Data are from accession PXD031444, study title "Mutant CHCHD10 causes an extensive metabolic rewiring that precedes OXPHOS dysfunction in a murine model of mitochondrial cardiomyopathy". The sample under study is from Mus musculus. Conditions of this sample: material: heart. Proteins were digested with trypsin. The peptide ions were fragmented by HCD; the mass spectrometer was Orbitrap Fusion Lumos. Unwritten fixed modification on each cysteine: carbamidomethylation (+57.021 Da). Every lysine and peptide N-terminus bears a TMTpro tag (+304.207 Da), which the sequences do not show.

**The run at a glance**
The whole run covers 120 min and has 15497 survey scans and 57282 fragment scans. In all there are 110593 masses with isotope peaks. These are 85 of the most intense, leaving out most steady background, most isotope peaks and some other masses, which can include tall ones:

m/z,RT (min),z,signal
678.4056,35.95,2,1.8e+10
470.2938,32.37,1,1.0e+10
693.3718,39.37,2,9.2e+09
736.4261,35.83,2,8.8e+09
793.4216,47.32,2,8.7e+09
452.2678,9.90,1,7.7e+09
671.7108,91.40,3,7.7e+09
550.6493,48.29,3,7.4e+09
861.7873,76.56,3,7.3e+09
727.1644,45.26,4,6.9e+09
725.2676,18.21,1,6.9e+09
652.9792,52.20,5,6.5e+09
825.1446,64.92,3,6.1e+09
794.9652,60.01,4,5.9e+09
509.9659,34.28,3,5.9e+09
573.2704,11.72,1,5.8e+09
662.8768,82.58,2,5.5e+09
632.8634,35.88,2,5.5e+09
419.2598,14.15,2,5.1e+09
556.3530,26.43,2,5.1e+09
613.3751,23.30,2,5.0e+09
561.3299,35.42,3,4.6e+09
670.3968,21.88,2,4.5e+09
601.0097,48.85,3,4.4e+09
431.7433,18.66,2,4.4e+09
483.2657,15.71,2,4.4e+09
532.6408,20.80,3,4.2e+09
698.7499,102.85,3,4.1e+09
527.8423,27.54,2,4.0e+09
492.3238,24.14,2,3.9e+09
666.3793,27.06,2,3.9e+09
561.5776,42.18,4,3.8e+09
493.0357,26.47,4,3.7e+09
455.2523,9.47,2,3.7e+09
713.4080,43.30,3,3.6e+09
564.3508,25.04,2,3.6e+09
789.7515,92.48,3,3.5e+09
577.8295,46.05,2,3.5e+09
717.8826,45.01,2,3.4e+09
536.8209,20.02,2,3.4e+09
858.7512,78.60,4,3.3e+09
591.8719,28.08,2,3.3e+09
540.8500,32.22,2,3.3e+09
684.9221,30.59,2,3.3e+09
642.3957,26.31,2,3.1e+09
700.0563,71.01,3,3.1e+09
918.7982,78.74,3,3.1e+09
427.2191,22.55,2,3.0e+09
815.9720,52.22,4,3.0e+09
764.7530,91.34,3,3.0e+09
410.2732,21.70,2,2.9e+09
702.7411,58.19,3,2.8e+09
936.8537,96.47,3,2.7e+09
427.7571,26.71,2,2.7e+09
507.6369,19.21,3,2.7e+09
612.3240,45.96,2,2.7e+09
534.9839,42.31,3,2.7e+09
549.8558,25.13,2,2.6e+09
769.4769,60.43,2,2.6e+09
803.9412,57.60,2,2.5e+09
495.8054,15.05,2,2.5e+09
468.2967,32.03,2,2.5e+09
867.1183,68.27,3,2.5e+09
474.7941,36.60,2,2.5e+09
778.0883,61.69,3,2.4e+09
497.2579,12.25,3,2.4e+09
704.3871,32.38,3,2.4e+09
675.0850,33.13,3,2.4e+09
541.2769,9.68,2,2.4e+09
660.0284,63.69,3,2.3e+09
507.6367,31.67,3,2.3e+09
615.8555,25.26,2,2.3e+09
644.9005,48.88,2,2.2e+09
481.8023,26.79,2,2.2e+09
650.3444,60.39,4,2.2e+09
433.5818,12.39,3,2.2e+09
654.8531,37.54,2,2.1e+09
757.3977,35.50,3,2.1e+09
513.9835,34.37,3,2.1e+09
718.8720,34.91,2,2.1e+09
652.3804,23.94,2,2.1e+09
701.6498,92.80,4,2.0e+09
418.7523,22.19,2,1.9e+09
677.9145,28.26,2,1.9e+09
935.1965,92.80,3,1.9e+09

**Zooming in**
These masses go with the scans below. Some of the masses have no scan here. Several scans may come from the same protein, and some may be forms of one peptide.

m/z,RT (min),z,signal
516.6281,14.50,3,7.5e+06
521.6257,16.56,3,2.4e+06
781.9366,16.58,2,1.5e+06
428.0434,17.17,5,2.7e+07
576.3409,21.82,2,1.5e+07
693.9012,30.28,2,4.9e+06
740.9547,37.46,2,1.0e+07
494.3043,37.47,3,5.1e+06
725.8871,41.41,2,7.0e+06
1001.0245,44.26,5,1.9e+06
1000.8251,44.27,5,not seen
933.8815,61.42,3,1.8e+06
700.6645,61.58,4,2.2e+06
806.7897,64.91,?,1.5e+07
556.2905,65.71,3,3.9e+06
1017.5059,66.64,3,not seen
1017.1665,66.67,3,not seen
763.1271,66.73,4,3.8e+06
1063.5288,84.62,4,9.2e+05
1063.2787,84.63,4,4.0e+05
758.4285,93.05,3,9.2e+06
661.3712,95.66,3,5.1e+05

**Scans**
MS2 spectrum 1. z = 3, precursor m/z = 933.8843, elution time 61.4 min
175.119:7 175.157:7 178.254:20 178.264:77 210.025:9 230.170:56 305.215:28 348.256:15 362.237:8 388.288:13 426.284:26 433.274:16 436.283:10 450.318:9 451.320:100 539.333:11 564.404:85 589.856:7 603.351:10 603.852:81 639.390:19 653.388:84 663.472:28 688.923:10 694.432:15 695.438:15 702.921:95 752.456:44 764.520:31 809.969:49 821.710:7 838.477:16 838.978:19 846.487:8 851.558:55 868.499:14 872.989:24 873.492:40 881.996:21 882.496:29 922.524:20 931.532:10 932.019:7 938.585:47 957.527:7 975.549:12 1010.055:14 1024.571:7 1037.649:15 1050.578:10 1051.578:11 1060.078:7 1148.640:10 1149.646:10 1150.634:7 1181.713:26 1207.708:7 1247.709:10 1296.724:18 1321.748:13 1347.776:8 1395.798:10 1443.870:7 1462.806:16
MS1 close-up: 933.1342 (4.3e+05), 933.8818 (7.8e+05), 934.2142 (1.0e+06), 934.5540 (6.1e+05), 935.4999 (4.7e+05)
Sequences that fit: {"GGKPEEVVVDGSVSSTVLK": "secure, 99%"}
Peaks accounted for:
305.215,intact tag
362.237,b1
426.284,b3²⁺
451.320,y1
539.333,b5²⁺
564.404,y2
603.852,b6²⁺
653.388,b7²⁺
663.472,y3
702.921,b8²⁺
752.456,b9²⁺
764.520,y4
809.969,b10²⁺
838.477,b11²⁺
838.978,b11²⁺ M+1
851.558,b3
872.989,b12-H2O²⁺
873.492,b12-H2O²⁺ M+1
881.996,b12²⁺
882.496,b12²⁺ M+1
922.524,b13-H2O²⁺
931.532,b13²⁺
938.585,y6
1010.055,b15-NH3²⁺
1037.649,y7
1060.078,b16-H2O²⁺
1181.713,y9
1296.724,y10
1395.798,y11

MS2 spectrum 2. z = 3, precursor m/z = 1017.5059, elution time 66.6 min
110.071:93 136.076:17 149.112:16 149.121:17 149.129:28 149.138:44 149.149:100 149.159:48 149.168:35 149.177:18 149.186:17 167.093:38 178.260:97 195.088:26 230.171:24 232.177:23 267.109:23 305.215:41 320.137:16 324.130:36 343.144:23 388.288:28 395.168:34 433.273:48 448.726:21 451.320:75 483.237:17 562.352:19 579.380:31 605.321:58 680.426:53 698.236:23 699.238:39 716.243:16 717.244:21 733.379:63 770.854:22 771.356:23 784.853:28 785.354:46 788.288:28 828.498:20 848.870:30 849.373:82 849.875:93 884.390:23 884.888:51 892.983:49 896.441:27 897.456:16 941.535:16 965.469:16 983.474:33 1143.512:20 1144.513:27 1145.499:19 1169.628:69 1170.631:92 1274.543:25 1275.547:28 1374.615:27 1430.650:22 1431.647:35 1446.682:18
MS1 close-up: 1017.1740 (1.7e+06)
Sequences that fit: {"QGDQYSCMVGHEALPMNFTQK at M+1": "secure, 99%"}
Peaks accounted for:
110.071,imm(H)
136.076,imm(Y)
305.215,intact tag
324.130,int(GHE)
343.144,int(PMN)
395.168,int(GHEA)
433.273,b1
451.320,y1
562.352,y2-NH3
579.380,y2
605.321,b3
680.426,y3
733.379,b4
848.870,b12²⁺
849.373,b12²⁺ M+1
849.875,b12²⁺ M+2
884.390,b13²⁺
884.888,b13²⁺ M+1
896.441,b5
941.535,y5
965.469,b6-H2O
983.474,b6
1143.512,b7
1144.513,b7 M+1
1169.628,y7
1170.631,y7 M+1
1274.543,b8
1275.547,b8 M+1

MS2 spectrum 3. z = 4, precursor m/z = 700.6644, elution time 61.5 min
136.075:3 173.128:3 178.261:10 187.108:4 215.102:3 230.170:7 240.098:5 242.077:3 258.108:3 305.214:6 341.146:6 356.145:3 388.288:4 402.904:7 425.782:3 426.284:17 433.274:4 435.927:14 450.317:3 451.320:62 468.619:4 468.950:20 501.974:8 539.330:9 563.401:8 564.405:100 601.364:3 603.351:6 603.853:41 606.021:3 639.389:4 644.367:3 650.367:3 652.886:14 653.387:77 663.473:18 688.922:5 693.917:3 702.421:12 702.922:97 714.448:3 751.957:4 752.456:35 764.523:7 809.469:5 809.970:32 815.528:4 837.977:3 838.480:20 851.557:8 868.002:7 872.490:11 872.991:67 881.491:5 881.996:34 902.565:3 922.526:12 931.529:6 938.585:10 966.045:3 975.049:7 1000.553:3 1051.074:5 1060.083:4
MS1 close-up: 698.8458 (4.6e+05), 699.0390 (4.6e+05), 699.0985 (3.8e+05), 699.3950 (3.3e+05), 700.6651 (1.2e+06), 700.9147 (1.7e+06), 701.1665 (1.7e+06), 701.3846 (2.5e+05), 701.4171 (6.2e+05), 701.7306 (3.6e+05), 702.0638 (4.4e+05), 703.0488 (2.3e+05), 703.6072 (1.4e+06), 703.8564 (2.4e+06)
The same neutral mass as scan 1, in a different charge state and at about the same time. Shared peaks include that scan's b11²⁺, b12²⁺, b13²⁺, y1, y2, y3, y4 and y6.
Sequences that fit: {"GGKPEEVVVDGSVSSTVLK": "secure, 99%"}
Peaks accounted for:
187.108,int(SV)
215.102,int(VD)
305.214,intact tag
356.145,int(PEE)
426.284,b3²⁺
451.320,y1
539.330,b5²⁺
564.405,y2
603.853,b6²⁺
653.387,b7²⁺
663.473,y3
693.917,b8-H2O²⁺
702.922,b8²⁺
752.456,b9²⁺
764.523,y4
809.970,b10²⁺
838.480,b11²⁺
851.557,b3
872.991,b12-H2O²⁺
881.996,b12²⁺
922.526,b13-H2O²⁺
931.529,b13²⁺
938.585,y6
966.045,b14-H2O²⁺
975.049,b14²⁺
1060.083,b16-H2O²⁺

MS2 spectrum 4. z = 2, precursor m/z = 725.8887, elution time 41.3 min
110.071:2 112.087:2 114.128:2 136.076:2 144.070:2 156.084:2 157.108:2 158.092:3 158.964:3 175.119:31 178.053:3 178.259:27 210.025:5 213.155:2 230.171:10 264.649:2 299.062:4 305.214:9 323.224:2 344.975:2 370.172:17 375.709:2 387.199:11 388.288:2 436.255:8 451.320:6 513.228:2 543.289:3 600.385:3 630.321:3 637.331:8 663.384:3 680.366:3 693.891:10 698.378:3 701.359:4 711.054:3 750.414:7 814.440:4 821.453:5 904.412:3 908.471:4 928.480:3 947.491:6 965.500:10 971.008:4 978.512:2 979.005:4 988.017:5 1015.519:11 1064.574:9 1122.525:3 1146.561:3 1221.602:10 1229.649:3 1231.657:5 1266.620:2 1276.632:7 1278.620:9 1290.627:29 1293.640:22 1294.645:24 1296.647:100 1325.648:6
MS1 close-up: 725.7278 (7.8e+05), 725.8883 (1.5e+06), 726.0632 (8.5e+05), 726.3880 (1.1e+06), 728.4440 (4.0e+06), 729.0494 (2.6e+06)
Sequences that fit: {"MSNLASGVPDR": "secure, 99%"}
Peaks accounted for:
112.087,imm(R-NH3)
157.108,y1-H2O
158.092,y1-NH3
175.119,y1
305.214,intact tag
370.172,y3-NH3
387.199,y3
436.255,b1
543.289,y5
630.321,y6
637.331,b3
701.359,y7
750.414,b4
814.440,y8
821.453,b5
928.480,y9
947.491,b7-H2O
965.500,b7
1015.519,y10
1064.574,b8

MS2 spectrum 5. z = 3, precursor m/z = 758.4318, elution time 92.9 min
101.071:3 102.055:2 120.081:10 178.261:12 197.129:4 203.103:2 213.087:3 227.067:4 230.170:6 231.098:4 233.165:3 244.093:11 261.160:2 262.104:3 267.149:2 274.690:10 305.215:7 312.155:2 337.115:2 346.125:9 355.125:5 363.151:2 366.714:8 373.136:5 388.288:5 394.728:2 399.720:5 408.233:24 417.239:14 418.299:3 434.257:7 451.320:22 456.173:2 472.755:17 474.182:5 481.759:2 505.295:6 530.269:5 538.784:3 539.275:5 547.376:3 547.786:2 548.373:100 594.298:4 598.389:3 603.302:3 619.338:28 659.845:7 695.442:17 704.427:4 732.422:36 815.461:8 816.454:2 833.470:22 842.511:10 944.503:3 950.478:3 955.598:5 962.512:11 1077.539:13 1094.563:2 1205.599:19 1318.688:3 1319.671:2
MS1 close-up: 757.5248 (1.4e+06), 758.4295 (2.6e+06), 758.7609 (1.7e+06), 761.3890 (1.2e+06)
Sequences that fit: {"EANLTEDQILFFPK": "secure, 99%"}
Peaks accounted for:
101.071,imm(Q)
102.055,imm(E)
120.081,imm(F)
203.103,int(TE-CO)
213.087,int(TE-H2O)
231.098,int(TE)
233.165,int(LF-CO)
244.093,int(DQ)
261.160,int(LF)
274.690,y2²⁺
305.215,intact tag
346.125,int(TED)
355.125,int(EDQ-H2O)
373.136,int(EDQ)
434.257,b1
451.320,y1
474.182,int(TEDQ)
505.295,b2
548.373,y2
619.338,b3
695.442,y3
704.427,a4
732.422,b4
815.461,b5-H2O
833.470,b5
842.511,y4
944.503,b6-H2O
955.598,y5
962.512,b6
1077.539,b7
1205.599,b8
1318.688,b9

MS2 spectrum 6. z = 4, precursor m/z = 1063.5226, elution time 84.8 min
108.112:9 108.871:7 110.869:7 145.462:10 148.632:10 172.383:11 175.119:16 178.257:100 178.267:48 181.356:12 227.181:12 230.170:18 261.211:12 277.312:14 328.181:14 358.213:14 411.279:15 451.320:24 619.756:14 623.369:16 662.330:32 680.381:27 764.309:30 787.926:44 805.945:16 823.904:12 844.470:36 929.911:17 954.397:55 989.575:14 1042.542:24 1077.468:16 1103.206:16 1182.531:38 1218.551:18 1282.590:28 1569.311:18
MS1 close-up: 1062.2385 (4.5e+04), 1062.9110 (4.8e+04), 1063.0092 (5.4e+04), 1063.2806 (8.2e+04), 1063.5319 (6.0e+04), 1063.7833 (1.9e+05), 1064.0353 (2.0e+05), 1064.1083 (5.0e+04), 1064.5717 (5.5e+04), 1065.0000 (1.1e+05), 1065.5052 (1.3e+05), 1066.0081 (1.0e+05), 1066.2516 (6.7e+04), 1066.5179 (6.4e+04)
Sequences that fit: {"ARDETAALLNSAGLGAAPLFVPPADCSSSDRCEELER at M+1": "probable, 85%"}
Peaks accounted for:
175.119,y1
358.213,int(PLF)
623.369,b9²⁺
680.381,b10²⁺
764.309,y12²⁺
787.926,b13²⁺
844.470,b14²⁺
954.397,y16²⁺
1077.468,y18²⁺
1182.531,y20²⁺

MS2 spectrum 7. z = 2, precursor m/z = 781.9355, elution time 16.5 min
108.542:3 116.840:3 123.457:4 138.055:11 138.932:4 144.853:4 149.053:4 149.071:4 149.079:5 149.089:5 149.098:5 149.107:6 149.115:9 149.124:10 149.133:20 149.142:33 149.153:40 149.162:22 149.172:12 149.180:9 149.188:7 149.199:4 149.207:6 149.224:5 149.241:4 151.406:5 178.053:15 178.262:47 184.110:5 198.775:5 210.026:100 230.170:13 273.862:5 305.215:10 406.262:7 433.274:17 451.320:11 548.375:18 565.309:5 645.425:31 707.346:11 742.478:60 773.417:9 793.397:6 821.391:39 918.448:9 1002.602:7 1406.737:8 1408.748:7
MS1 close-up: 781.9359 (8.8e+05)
Sequences that fit: {"QCNNPPPK": "secure, 99%"}
Peaks accounted for:
305.215,intact tag
433.274,b1
451.320,y1
548.375,y2
565.309,a2
645.425,y3
707.346,b3
742.478,y4
773.417,precursor-NH3²⁺
793.397,a4
821.391,b4
918.448,b5

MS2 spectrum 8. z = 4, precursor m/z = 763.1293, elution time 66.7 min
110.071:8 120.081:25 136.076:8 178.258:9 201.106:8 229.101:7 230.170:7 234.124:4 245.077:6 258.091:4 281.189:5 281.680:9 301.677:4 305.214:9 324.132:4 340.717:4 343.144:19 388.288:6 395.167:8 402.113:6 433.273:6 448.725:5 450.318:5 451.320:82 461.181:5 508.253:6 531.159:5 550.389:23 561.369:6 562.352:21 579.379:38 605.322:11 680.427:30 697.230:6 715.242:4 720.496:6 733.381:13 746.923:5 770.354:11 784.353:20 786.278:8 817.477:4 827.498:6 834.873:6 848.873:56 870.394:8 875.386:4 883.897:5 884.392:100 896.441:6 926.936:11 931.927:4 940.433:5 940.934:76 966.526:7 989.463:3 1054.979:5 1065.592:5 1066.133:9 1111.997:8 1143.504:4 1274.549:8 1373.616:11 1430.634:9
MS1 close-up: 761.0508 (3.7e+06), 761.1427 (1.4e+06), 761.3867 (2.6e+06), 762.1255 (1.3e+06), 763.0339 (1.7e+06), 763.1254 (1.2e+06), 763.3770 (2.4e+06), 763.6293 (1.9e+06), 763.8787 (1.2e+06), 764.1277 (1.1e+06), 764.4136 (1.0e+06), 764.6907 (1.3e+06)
Sequences that fit: {"QGDQYSCMVGHEALPMNFTQK": "secure, 99%"}
Peaks accounted for:
110.071,imm(H)
120.081,imm(F)
136.076,imm(Y)
201.106,int(PM-CO)
229.101,int(PM)
281.680,y2-NH3²⁺
305.214,intact tag
324.132,int(GHE)
340.717,y3²⁺
343.144,int(PMN)
395.167,int(GHEA)
433.273,b1
451.320,y1
561.369,y2-H2O
562.352,y2-NH3
579.379,y2
605.322,b3
680.427,y3
733.381,b4
784.353,b11²⁺
827.498,y4
848.873,b12²⁺
875.386,b13-H2O²⁺
884.392,b13²⁺
896.441,b5
931.927,b14-H2O²⁺
940.934,b14²⁺
989.463,b15²⁺
1054.979,b16²⁺
1111.997,b17²⁺
1143.504,b7
1274.549,b8
1373.616,b9
1430.634,b10

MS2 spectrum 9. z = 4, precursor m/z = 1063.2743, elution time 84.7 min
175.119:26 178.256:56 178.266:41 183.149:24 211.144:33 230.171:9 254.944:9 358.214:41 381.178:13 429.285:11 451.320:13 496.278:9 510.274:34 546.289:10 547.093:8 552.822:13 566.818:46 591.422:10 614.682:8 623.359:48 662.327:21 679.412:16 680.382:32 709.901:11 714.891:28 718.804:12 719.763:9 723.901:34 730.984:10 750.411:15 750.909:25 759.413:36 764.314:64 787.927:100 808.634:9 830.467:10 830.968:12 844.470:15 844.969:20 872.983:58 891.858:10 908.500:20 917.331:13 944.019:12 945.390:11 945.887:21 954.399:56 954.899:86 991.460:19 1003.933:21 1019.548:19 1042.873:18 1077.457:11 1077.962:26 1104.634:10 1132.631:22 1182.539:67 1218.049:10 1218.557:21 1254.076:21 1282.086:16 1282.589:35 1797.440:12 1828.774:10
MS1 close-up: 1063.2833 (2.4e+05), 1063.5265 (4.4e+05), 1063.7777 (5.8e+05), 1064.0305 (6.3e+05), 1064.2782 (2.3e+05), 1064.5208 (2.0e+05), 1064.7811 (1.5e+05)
Sequences that fit: {"ARDETAALLNSAGLGAAPLFVPPADCSSSDRCEELER": "secure, 99%"}
Peaks accounted for:
175.119,y1
183.149,int(PL-CO)
211.144,int(PL)
358.214,int(PLF)
381.178,int(PPAD)
510.274,b7²⁺
546.289,y4
566.818,b8²⁺
623.359,b9²⁺
680.382,b10²⁺
714.891,b11-H2O²⁺
723.901,b11²⁺
750.411,b12-H2O²⁺
750.909,b12-NH3²⁺
759.413,b12²⁺
764.314,y12²⁺
787.927,b13²⁺
844.470,b14²⁺
844.969,b14²⁺ M+1
872.983,b15²⁺
908.500,b16²⁺
944.019,b17²⁺
945.390,y16-H2O²⁺
945.887,y16-NH3²⁺
954.399,y16²⁺
954.899,y16²⁺ M+1
991.460,y7
1003.933,y17²⁺
1019.548,b7
1077.457,y18²⁺
1077.962,y18²⁺ M+1
1104.634,a8
1132.631,b8
1182.539,y20²⁺
1218.049,y21²⁺
1218.557,y21²⁺ M+1
1282.086,y23²⁺
1282.589,y23²⁺ M+1

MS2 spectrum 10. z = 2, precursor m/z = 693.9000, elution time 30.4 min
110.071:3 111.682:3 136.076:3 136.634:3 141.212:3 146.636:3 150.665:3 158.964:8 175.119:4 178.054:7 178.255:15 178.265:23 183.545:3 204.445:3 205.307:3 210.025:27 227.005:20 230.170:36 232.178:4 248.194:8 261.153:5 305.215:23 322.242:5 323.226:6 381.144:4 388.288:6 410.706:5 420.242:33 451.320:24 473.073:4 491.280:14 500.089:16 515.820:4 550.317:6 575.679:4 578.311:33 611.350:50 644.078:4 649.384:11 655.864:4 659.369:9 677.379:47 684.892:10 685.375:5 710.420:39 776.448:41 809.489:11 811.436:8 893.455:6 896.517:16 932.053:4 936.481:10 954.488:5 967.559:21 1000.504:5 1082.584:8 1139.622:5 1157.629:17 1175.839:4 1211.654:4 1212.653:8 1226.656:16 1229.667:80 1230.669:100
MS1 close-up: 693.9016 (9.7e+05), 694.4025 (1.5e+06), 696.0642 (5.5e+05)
Sequences that fit: {"DASVVCK": "secure, 99%"}
Peaks accounted for:
305.215,intact tag
420.242,b1
451.320,y1
491.280,b2
550.317,a3
578.311,b3
611.350,y2
649.384,a4
659.369,b4-H2O
677.379,b4
684.892,precursor-H2O²⁺
710.420,y3
776.448,b5
809.489,y4
896.517,y5
936.481,b6
967.559,y6

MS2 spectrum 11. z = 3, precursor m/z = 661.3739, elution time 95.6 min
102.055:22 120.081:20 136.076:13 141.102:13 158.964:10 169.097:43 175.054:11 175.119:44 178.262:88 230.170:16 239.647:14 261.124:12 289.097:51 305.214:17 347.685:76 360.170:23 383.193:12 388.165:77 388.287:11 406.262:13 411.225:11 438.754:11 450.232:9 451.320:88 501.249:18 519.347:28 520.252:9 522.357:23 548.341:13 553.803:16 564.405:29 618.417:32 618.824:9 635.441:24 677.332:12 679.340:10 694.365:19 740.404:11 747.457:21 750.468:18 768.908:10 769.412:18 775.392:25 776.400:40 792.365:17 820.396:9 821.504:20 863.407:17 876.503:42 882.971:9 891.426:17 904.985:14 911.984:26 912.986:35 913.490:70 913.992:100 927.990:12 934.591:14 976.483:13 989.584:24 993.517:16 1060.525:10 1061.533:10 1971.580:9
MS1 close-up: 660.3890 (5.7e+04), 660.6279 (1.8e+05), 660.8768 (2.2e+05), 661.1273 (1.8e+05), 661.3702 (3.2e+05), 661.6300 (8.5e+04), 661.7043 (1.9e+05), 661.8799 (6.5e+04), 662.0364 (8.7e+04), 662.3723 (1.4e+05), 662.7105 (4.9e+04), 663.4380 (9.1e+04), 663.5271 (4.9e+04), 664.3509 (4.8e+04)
Sequences that fit: {"TIVEELLADSEFRR": "probable, 90%"}
Peaks accounted for:
102.055,imm(E)
120.081,imm(F)
175.119,y1
239.647,y3²⁺
305.214,intact tag
347.685,y5²⁺
406.262,b1
519.347,b2
520.252,int(SEFR)
553.803,y9²⁺
618.417,b3
677.332,y5-NH3
694.365,y5
747.457,b4
792.365,y6-NH3
863.407,y7-NH3
876.503,b5
976.483,y8-NH3
989.584,b6
993.517,y8

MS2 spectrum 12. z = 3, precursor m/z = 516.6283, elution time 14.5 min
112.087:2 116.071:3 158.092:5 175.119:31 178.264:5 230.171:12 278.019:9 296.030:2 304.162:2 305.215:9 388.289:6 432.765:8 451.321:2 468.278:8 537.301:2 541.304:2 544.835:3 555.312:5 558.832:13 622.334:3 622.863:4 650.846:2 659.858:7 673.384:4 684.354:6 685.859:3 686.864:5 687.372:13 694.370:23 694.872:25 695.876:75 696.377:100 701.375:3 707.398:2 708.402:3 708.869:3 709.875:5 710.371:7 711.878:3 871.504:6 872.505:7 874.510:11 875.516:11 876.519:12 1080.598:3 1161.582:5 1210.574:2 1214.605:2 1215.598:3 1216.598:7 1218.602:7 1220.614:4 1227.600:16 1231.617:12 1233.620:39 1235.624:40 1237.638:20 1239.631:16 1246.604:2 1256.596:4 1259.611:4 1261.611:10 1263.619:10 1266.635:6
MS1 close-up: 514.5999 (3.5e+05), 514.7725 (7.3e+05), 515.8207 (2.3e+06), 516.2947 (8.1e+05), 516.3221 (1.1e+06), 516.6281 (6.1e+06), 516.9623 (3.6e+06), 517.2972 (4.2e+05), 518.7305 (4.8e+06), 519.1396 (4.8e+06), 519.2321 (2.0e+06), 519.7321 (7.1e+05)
Sequences that fit: {"YSEKQER": "probable, 90%"}
Peaks accounted for:
112.087,imm(R-NH3)
158.092,y1-NH3
175.119,y1
304.162,y2
305.215,intact tag
432.765,y4²⁺
468.278,b1
537.301,b2-H2O
555.312,b2
558.832,b4²⁺
622.863,b5²⁺
684.354,b3
1080.598,y6

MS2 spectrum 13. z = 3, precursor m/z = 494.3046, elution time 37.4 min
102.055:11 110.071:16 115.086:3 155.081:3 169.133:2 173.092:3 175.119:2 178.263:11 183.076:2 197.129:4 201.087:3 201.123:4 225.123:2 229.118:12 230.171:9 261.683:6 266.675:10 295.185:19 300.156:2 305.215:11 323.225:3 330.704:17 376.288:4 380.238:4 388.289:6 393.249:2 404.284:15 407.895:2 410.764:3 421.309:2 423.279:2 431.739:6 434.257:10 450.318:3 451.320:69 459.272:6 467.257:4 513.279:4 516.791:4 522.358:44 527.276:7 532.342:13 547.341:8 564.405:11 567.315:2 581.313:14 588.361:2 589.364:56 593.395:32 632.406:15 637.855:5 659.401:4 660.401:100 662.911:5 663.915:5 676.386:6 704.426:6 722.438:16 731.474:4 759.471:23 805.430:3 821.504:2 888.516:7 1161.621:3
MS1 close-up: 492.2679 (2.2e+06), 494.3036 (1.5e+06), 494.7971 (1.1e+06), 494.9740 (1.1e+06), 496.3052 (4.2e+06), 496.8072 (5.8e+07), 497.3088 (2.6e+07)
Sequences that fit: {"VQGAVEAAK": "secure, 99%"}
Peaks accounted for:
102.055,imm(E)
173.092,int(EA-CO)
183.076,int(EA-H2O)
201.087,int(EA)
201.123,int(VE-CO)
229.118,int(VE)
261.683,y2²⁺
300.156,int(AVE)
305.215,intact tag
376.288,a1
404.284,b1
451.320,y1
522.358,y2
532.342,b2
589.364,b3
593.395,y3
632.406,a4
660.401,b4
704.426,y4-H2O
722.438,y4
731.474,a5
759.471,b5
821.504,y5
888.516,b6

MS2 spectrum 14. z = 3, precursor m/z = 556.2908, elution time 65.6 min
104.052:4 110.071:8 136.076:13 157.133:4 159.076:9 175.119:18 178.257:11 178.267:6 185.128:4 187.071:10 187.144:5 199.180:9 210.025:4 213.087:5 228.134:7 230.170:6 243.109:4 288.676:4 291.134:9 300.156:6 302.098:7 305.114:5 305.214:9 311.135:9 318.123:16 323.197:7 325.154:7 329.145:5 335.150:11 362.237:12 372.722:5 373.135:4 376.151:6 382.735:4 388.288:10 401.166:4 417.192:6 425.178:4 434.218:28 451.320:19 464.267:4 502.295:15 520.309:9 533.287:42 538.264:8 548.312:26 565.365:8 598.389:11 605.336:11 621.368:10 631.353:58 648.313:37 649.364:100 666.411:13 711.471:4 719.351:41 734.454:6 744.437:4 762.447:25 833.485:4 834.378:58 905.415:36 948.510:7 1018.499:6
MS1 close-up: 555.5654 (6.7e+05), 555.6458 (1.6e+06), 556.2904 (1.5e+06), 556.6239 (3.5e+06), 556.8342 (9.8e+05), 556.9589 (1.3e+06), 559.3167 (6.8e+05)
Sequences that fit: {"GWTLADADVVCR": "secure, 99%"}
Peaks accounted for:
157.133,int(LA-CO)
159.076,int(AD-CO)
175.119,y1
185.128,int(LA)
187.071,int(AD)
300.156,int(LAD)
302.098,int(DAD)
305.214,intact tag
318.123,y2-NH3
335.150,y2
362.237,b1
373.135,int(ADAD)
401.166,int(DADV)
417.192,y3-NH3
434.218,y3
533.287,y4
548.312,b2
621.368,a3
631.353,b3-H2O
648.313,y5
649.364,b3
719.351,y6
734.454,a4
744.437,b4-H2O
762.447,b4
833.485,b5
834.378,y7
905.415,y8
948.510,b6
1018.499,y9

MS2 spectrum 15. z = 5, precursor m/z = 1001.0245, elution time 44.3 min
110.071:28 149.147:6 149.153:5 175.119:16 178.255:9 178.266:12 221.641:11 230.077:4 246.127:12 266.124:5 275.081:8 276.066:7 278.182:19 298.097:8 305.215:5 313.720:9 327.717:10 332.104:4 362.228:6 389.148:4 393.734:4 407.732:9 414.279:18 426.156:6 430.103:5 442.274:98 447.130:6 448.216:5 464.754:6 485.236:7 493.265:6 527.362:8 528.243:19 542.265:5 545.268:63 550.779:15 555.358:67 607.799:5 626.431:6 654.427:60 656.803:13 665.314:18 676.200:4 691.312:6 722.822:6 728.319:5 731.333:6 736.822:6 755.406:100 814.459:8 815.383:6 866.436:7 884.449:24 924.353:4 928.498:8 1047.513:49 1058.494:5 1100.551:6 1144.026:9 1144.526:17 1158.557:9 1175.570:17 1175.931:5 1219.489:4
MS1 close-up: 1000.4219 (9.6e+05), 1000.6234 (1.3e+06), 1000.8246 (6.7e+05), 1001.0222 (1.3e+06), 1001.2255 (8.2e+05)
Sequences that fit: {"HLVCNGDNDCLDGSDESDCEDVRVTEDDCHQYEPIPGSER at M+3": "probable, 90%"}
Peaks accounted for:
110.071,imm(H)
175.119,y1
221.641,b1²⁺
230.077,int(DN)
266.124,int(HQ)
275.081,int(CN)
276.066,int(DC)
278.182,b2²⁺
298.097,int(CH)
305.215,intact tag
327.717,b3²⁺
332.104,int(CNG)
389.148,int(DCL)
407.732,b4²⁺
414.279,a1
426.156,int(CHQ)
442.274,b1
447.130,int(CNGD)
448.216,y4
464.754,b5²⁺
493.265,b6²⁺
527.362,a2
528.243,y5-NH3
542.265,b7-NH3²⁺
545.268,y5
550.779,b7²⁺
555.358,b2
607.799,b8²⁺
626.431,a3
654.427,b3
656.803,b9-NH3²⁺
665.314,b9²⁺
728.319,y12-NH3²⁺
755.406,y7
814.459,b4
866.436,y8-H2O
884.449,y8
928.498,b5
1047.513,y9
1100.551,b7
1144.026,y19²⁺
1144.526,y19²⁺ M+1
1175.570,y10

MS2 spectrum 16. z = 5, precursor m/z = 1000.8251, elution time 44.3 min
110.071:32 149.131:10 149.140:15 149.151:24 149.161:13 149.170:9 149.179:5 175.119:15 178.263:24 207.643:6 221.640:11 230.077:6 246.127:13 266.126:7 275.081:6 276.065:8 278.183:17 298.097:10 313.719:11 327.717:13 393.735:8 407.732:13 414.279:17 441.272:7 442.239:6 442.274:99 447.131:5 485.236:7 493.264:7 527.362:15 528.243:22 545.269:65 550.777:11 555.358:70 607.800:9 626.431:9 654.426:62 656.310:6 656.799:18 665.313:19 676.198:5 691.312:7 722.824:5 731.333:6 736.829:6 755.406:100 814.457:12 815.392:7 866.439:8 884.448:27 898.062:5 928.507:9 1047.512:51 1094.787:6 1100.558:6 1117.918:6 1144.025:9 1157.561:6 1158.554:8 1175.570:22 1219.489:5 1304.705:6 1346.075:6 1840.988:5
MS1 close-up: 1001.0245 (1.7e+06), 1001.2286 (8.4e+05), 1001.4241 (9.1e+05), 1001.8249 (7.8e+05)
Sequences that fit: {"HLVCNGDNDCLDGSDESDCEDVRVTEDDCHQYEPIPGSER at M+2": "probable, 90%"}
Peaks accounted for:
110.071,imm(H)
175.119,y1
221.640,b1²⁺
230.077,int(DN)
266.126,int(HQ)
275.081,int(CN)
276.065,int(DC)
278.183,b2²⁺
298.097,int(CH)
327.717,b3²⁺
407.732,b4²⁺
414.279,a1
442.274,b1
447.131,int(CNGD)
493.264,b6²⁺
527.362,a2
528.243,y5-NH3
545.269,y5
550.777,b7²⁺
555.358,b2
607.800,b8²⁺
626.431,a3
654.426,b3
656.310,b9-H2O²⁺
656.799,b9-NH3²⁺
665.313,b9²⁺
736.829,y12²⁺
755.406,y7
814.457,b4
866.439,y8-H2O
884.448,y8
928.507,b5
1047.512,y9
1100.558,b7
1144.025,y19²⁺
1157.561,y10-H2O
1158.554,y10-NH3
1175.570,y10
1346.075,y22²⁺

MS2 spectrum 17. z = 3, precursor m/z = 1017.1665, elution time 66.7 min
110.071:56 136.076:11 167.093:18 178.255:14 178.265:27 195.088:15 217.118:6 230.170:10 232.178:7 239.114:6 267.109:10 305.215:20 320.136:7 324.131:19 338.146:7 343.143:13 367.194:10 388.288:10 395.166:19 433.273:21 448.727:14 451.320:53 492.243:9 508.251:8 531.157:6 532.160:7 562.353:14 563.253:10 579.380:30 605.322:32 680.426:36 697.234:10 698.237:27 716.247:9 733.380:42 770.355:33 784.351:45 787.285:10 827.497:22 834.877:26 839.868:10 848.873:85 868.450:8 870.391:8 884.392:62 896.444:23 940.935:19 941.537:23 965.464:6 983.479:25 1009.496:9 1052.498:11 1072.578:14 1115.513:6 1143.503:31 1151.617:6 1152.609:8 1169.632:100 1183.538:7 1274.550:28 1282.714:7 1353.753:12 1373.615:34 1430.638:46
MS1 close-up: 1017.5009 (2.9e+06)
The same neutral mass as scan 8, in a different charge state and at about the same time. Recurring here: that scan's b11²⁺, b12²⁺, b13²⁺, b14²⁺, y1, y2, y3 and y4.
Sequences that fit: {"QGDQYSCMVGHEALPMNFTQK": "secure, 99%"}
Peaks accounted for:
110.071,imm(H)
136.076,imm(Y)
167.093,int(GH-CO)
195.088,int(GH)
239.114,int(HE-CO)
267.109,int(HE)
305.215,intact tag
320.136,int(HEA-H2O)
324.131,int(GHE)
338.146,int(HEA)
343.143,int(PMN)
395.166,int(GHEA)
433.273,b1
451.320,y1
562.353,y2-NH3
579.380,y2
605.322,b3
680.426,y3
733.380,b4
784.351,b11²⁺
827.497,y4
839.868,b12-H2O²⁺
848.873,b12²⁺
868.450,a5
884.392,b13²⁺
896.444,b5
940.935,b14²⁺
941.537,y5
965.464,b6-H2O
983.479,b6
1072.578,y6
1115.513,a7
1143.503,b7
1151.617,y7-H2O
1152.609,y7-NH3
1169.632,y7
1274.550,b8
1282.714,y8
1353.753,y9
1373.615,b9
1430.638,b10

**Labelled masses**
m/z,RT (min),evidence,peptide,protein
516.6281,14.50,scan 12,YSEKQER,Cnn2
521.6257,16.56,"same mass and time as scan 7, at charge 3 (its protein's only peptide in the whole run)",QCNNPPPK,C8a (rests on one peptide)
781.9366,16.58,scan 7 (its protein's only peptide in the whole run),QCNNPPPK,C8a (rests on one peptide)
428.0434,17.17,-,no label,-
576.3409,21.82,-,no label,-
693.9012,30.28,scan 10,DASVVCK,Cd163
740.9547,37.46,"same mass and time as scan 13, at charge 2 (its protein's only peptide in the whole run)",VQGAVEAAK,Cpq (rests on one peptide)
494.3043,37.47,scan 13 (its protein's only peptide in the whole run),VQGAVEAAK,Cpq (rests on one peptide)
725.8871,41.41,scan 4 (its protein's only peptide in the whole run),MSNLASGVPDR,Ig kappa chain V-II region 2S1.3 (P01629) (rests on one peptide)
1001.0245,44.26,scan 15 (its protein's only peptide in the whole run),HLVCNGDNDCLDGSDESDCEDVRVTEDDCHQYEPIPGSER at M+3,C8a (rests on one peptide)
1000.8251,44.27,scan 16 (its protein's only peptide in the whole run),HLVCNGDNDCLDGSDESDCEDVRVTEDDCHQYEPIPGSER at M+2,C8a (rests on one peptide)
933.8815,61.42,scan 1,GGKPEEVVVDGSVSSTVLK,Col14a1
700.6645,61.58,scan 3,GGKPEEVVVDGSVSSTVLK,Col14a1
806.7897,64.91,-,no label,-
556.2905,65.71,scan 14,GWTLADADVVCR,Cd163
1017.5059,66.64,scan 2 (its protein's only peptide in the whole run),QGDQYSCMVGHEALPMNFTQK at M+1,Ig alpha chain C region (P01878) (rests on one peptide)
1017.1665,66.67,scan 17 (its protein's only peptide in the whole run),QGDQYSCMVGHEALPMNFTQK,Ig alpha chain C region (P01878) (rests on one peptide)
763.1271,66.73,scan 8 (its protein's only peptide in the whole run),QGDQYSCMVGHEALPMNFTQK,Ig alpha chain C region (P01878) (rests on one peptide)
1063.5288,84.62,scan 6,ARDETAALLNSAGLGAAPLFVPPADCSSSDRCEELER at M+1,Irgq
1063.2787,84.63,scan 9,ARDETAALLNSAGLGAAPLFVPPADCSSSDRCEELER,Irgq
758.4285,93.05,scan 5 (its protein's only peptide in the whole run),EANLTEDQILFFPK,C8g (rests on one peptide)
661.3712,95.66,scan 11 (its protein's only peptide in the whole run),TIVEELLADSEFRR,Dnttip2 (rests on one peptide)

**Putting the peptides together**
- Scans 7, 15 and 16: 2 peptides of Complement component C8 alpha chain (C8a, Q8K182). These scans cover residues 112-151 and 564-571 of its 587 residues.
- Scans 10 and 14: 2 peptides of Scavenger receptor cysteine-rich type 1 protein M130 (Cd163, Q2VLH6). These scans cover residues 298-304 and 400-411 of its 1121 residues.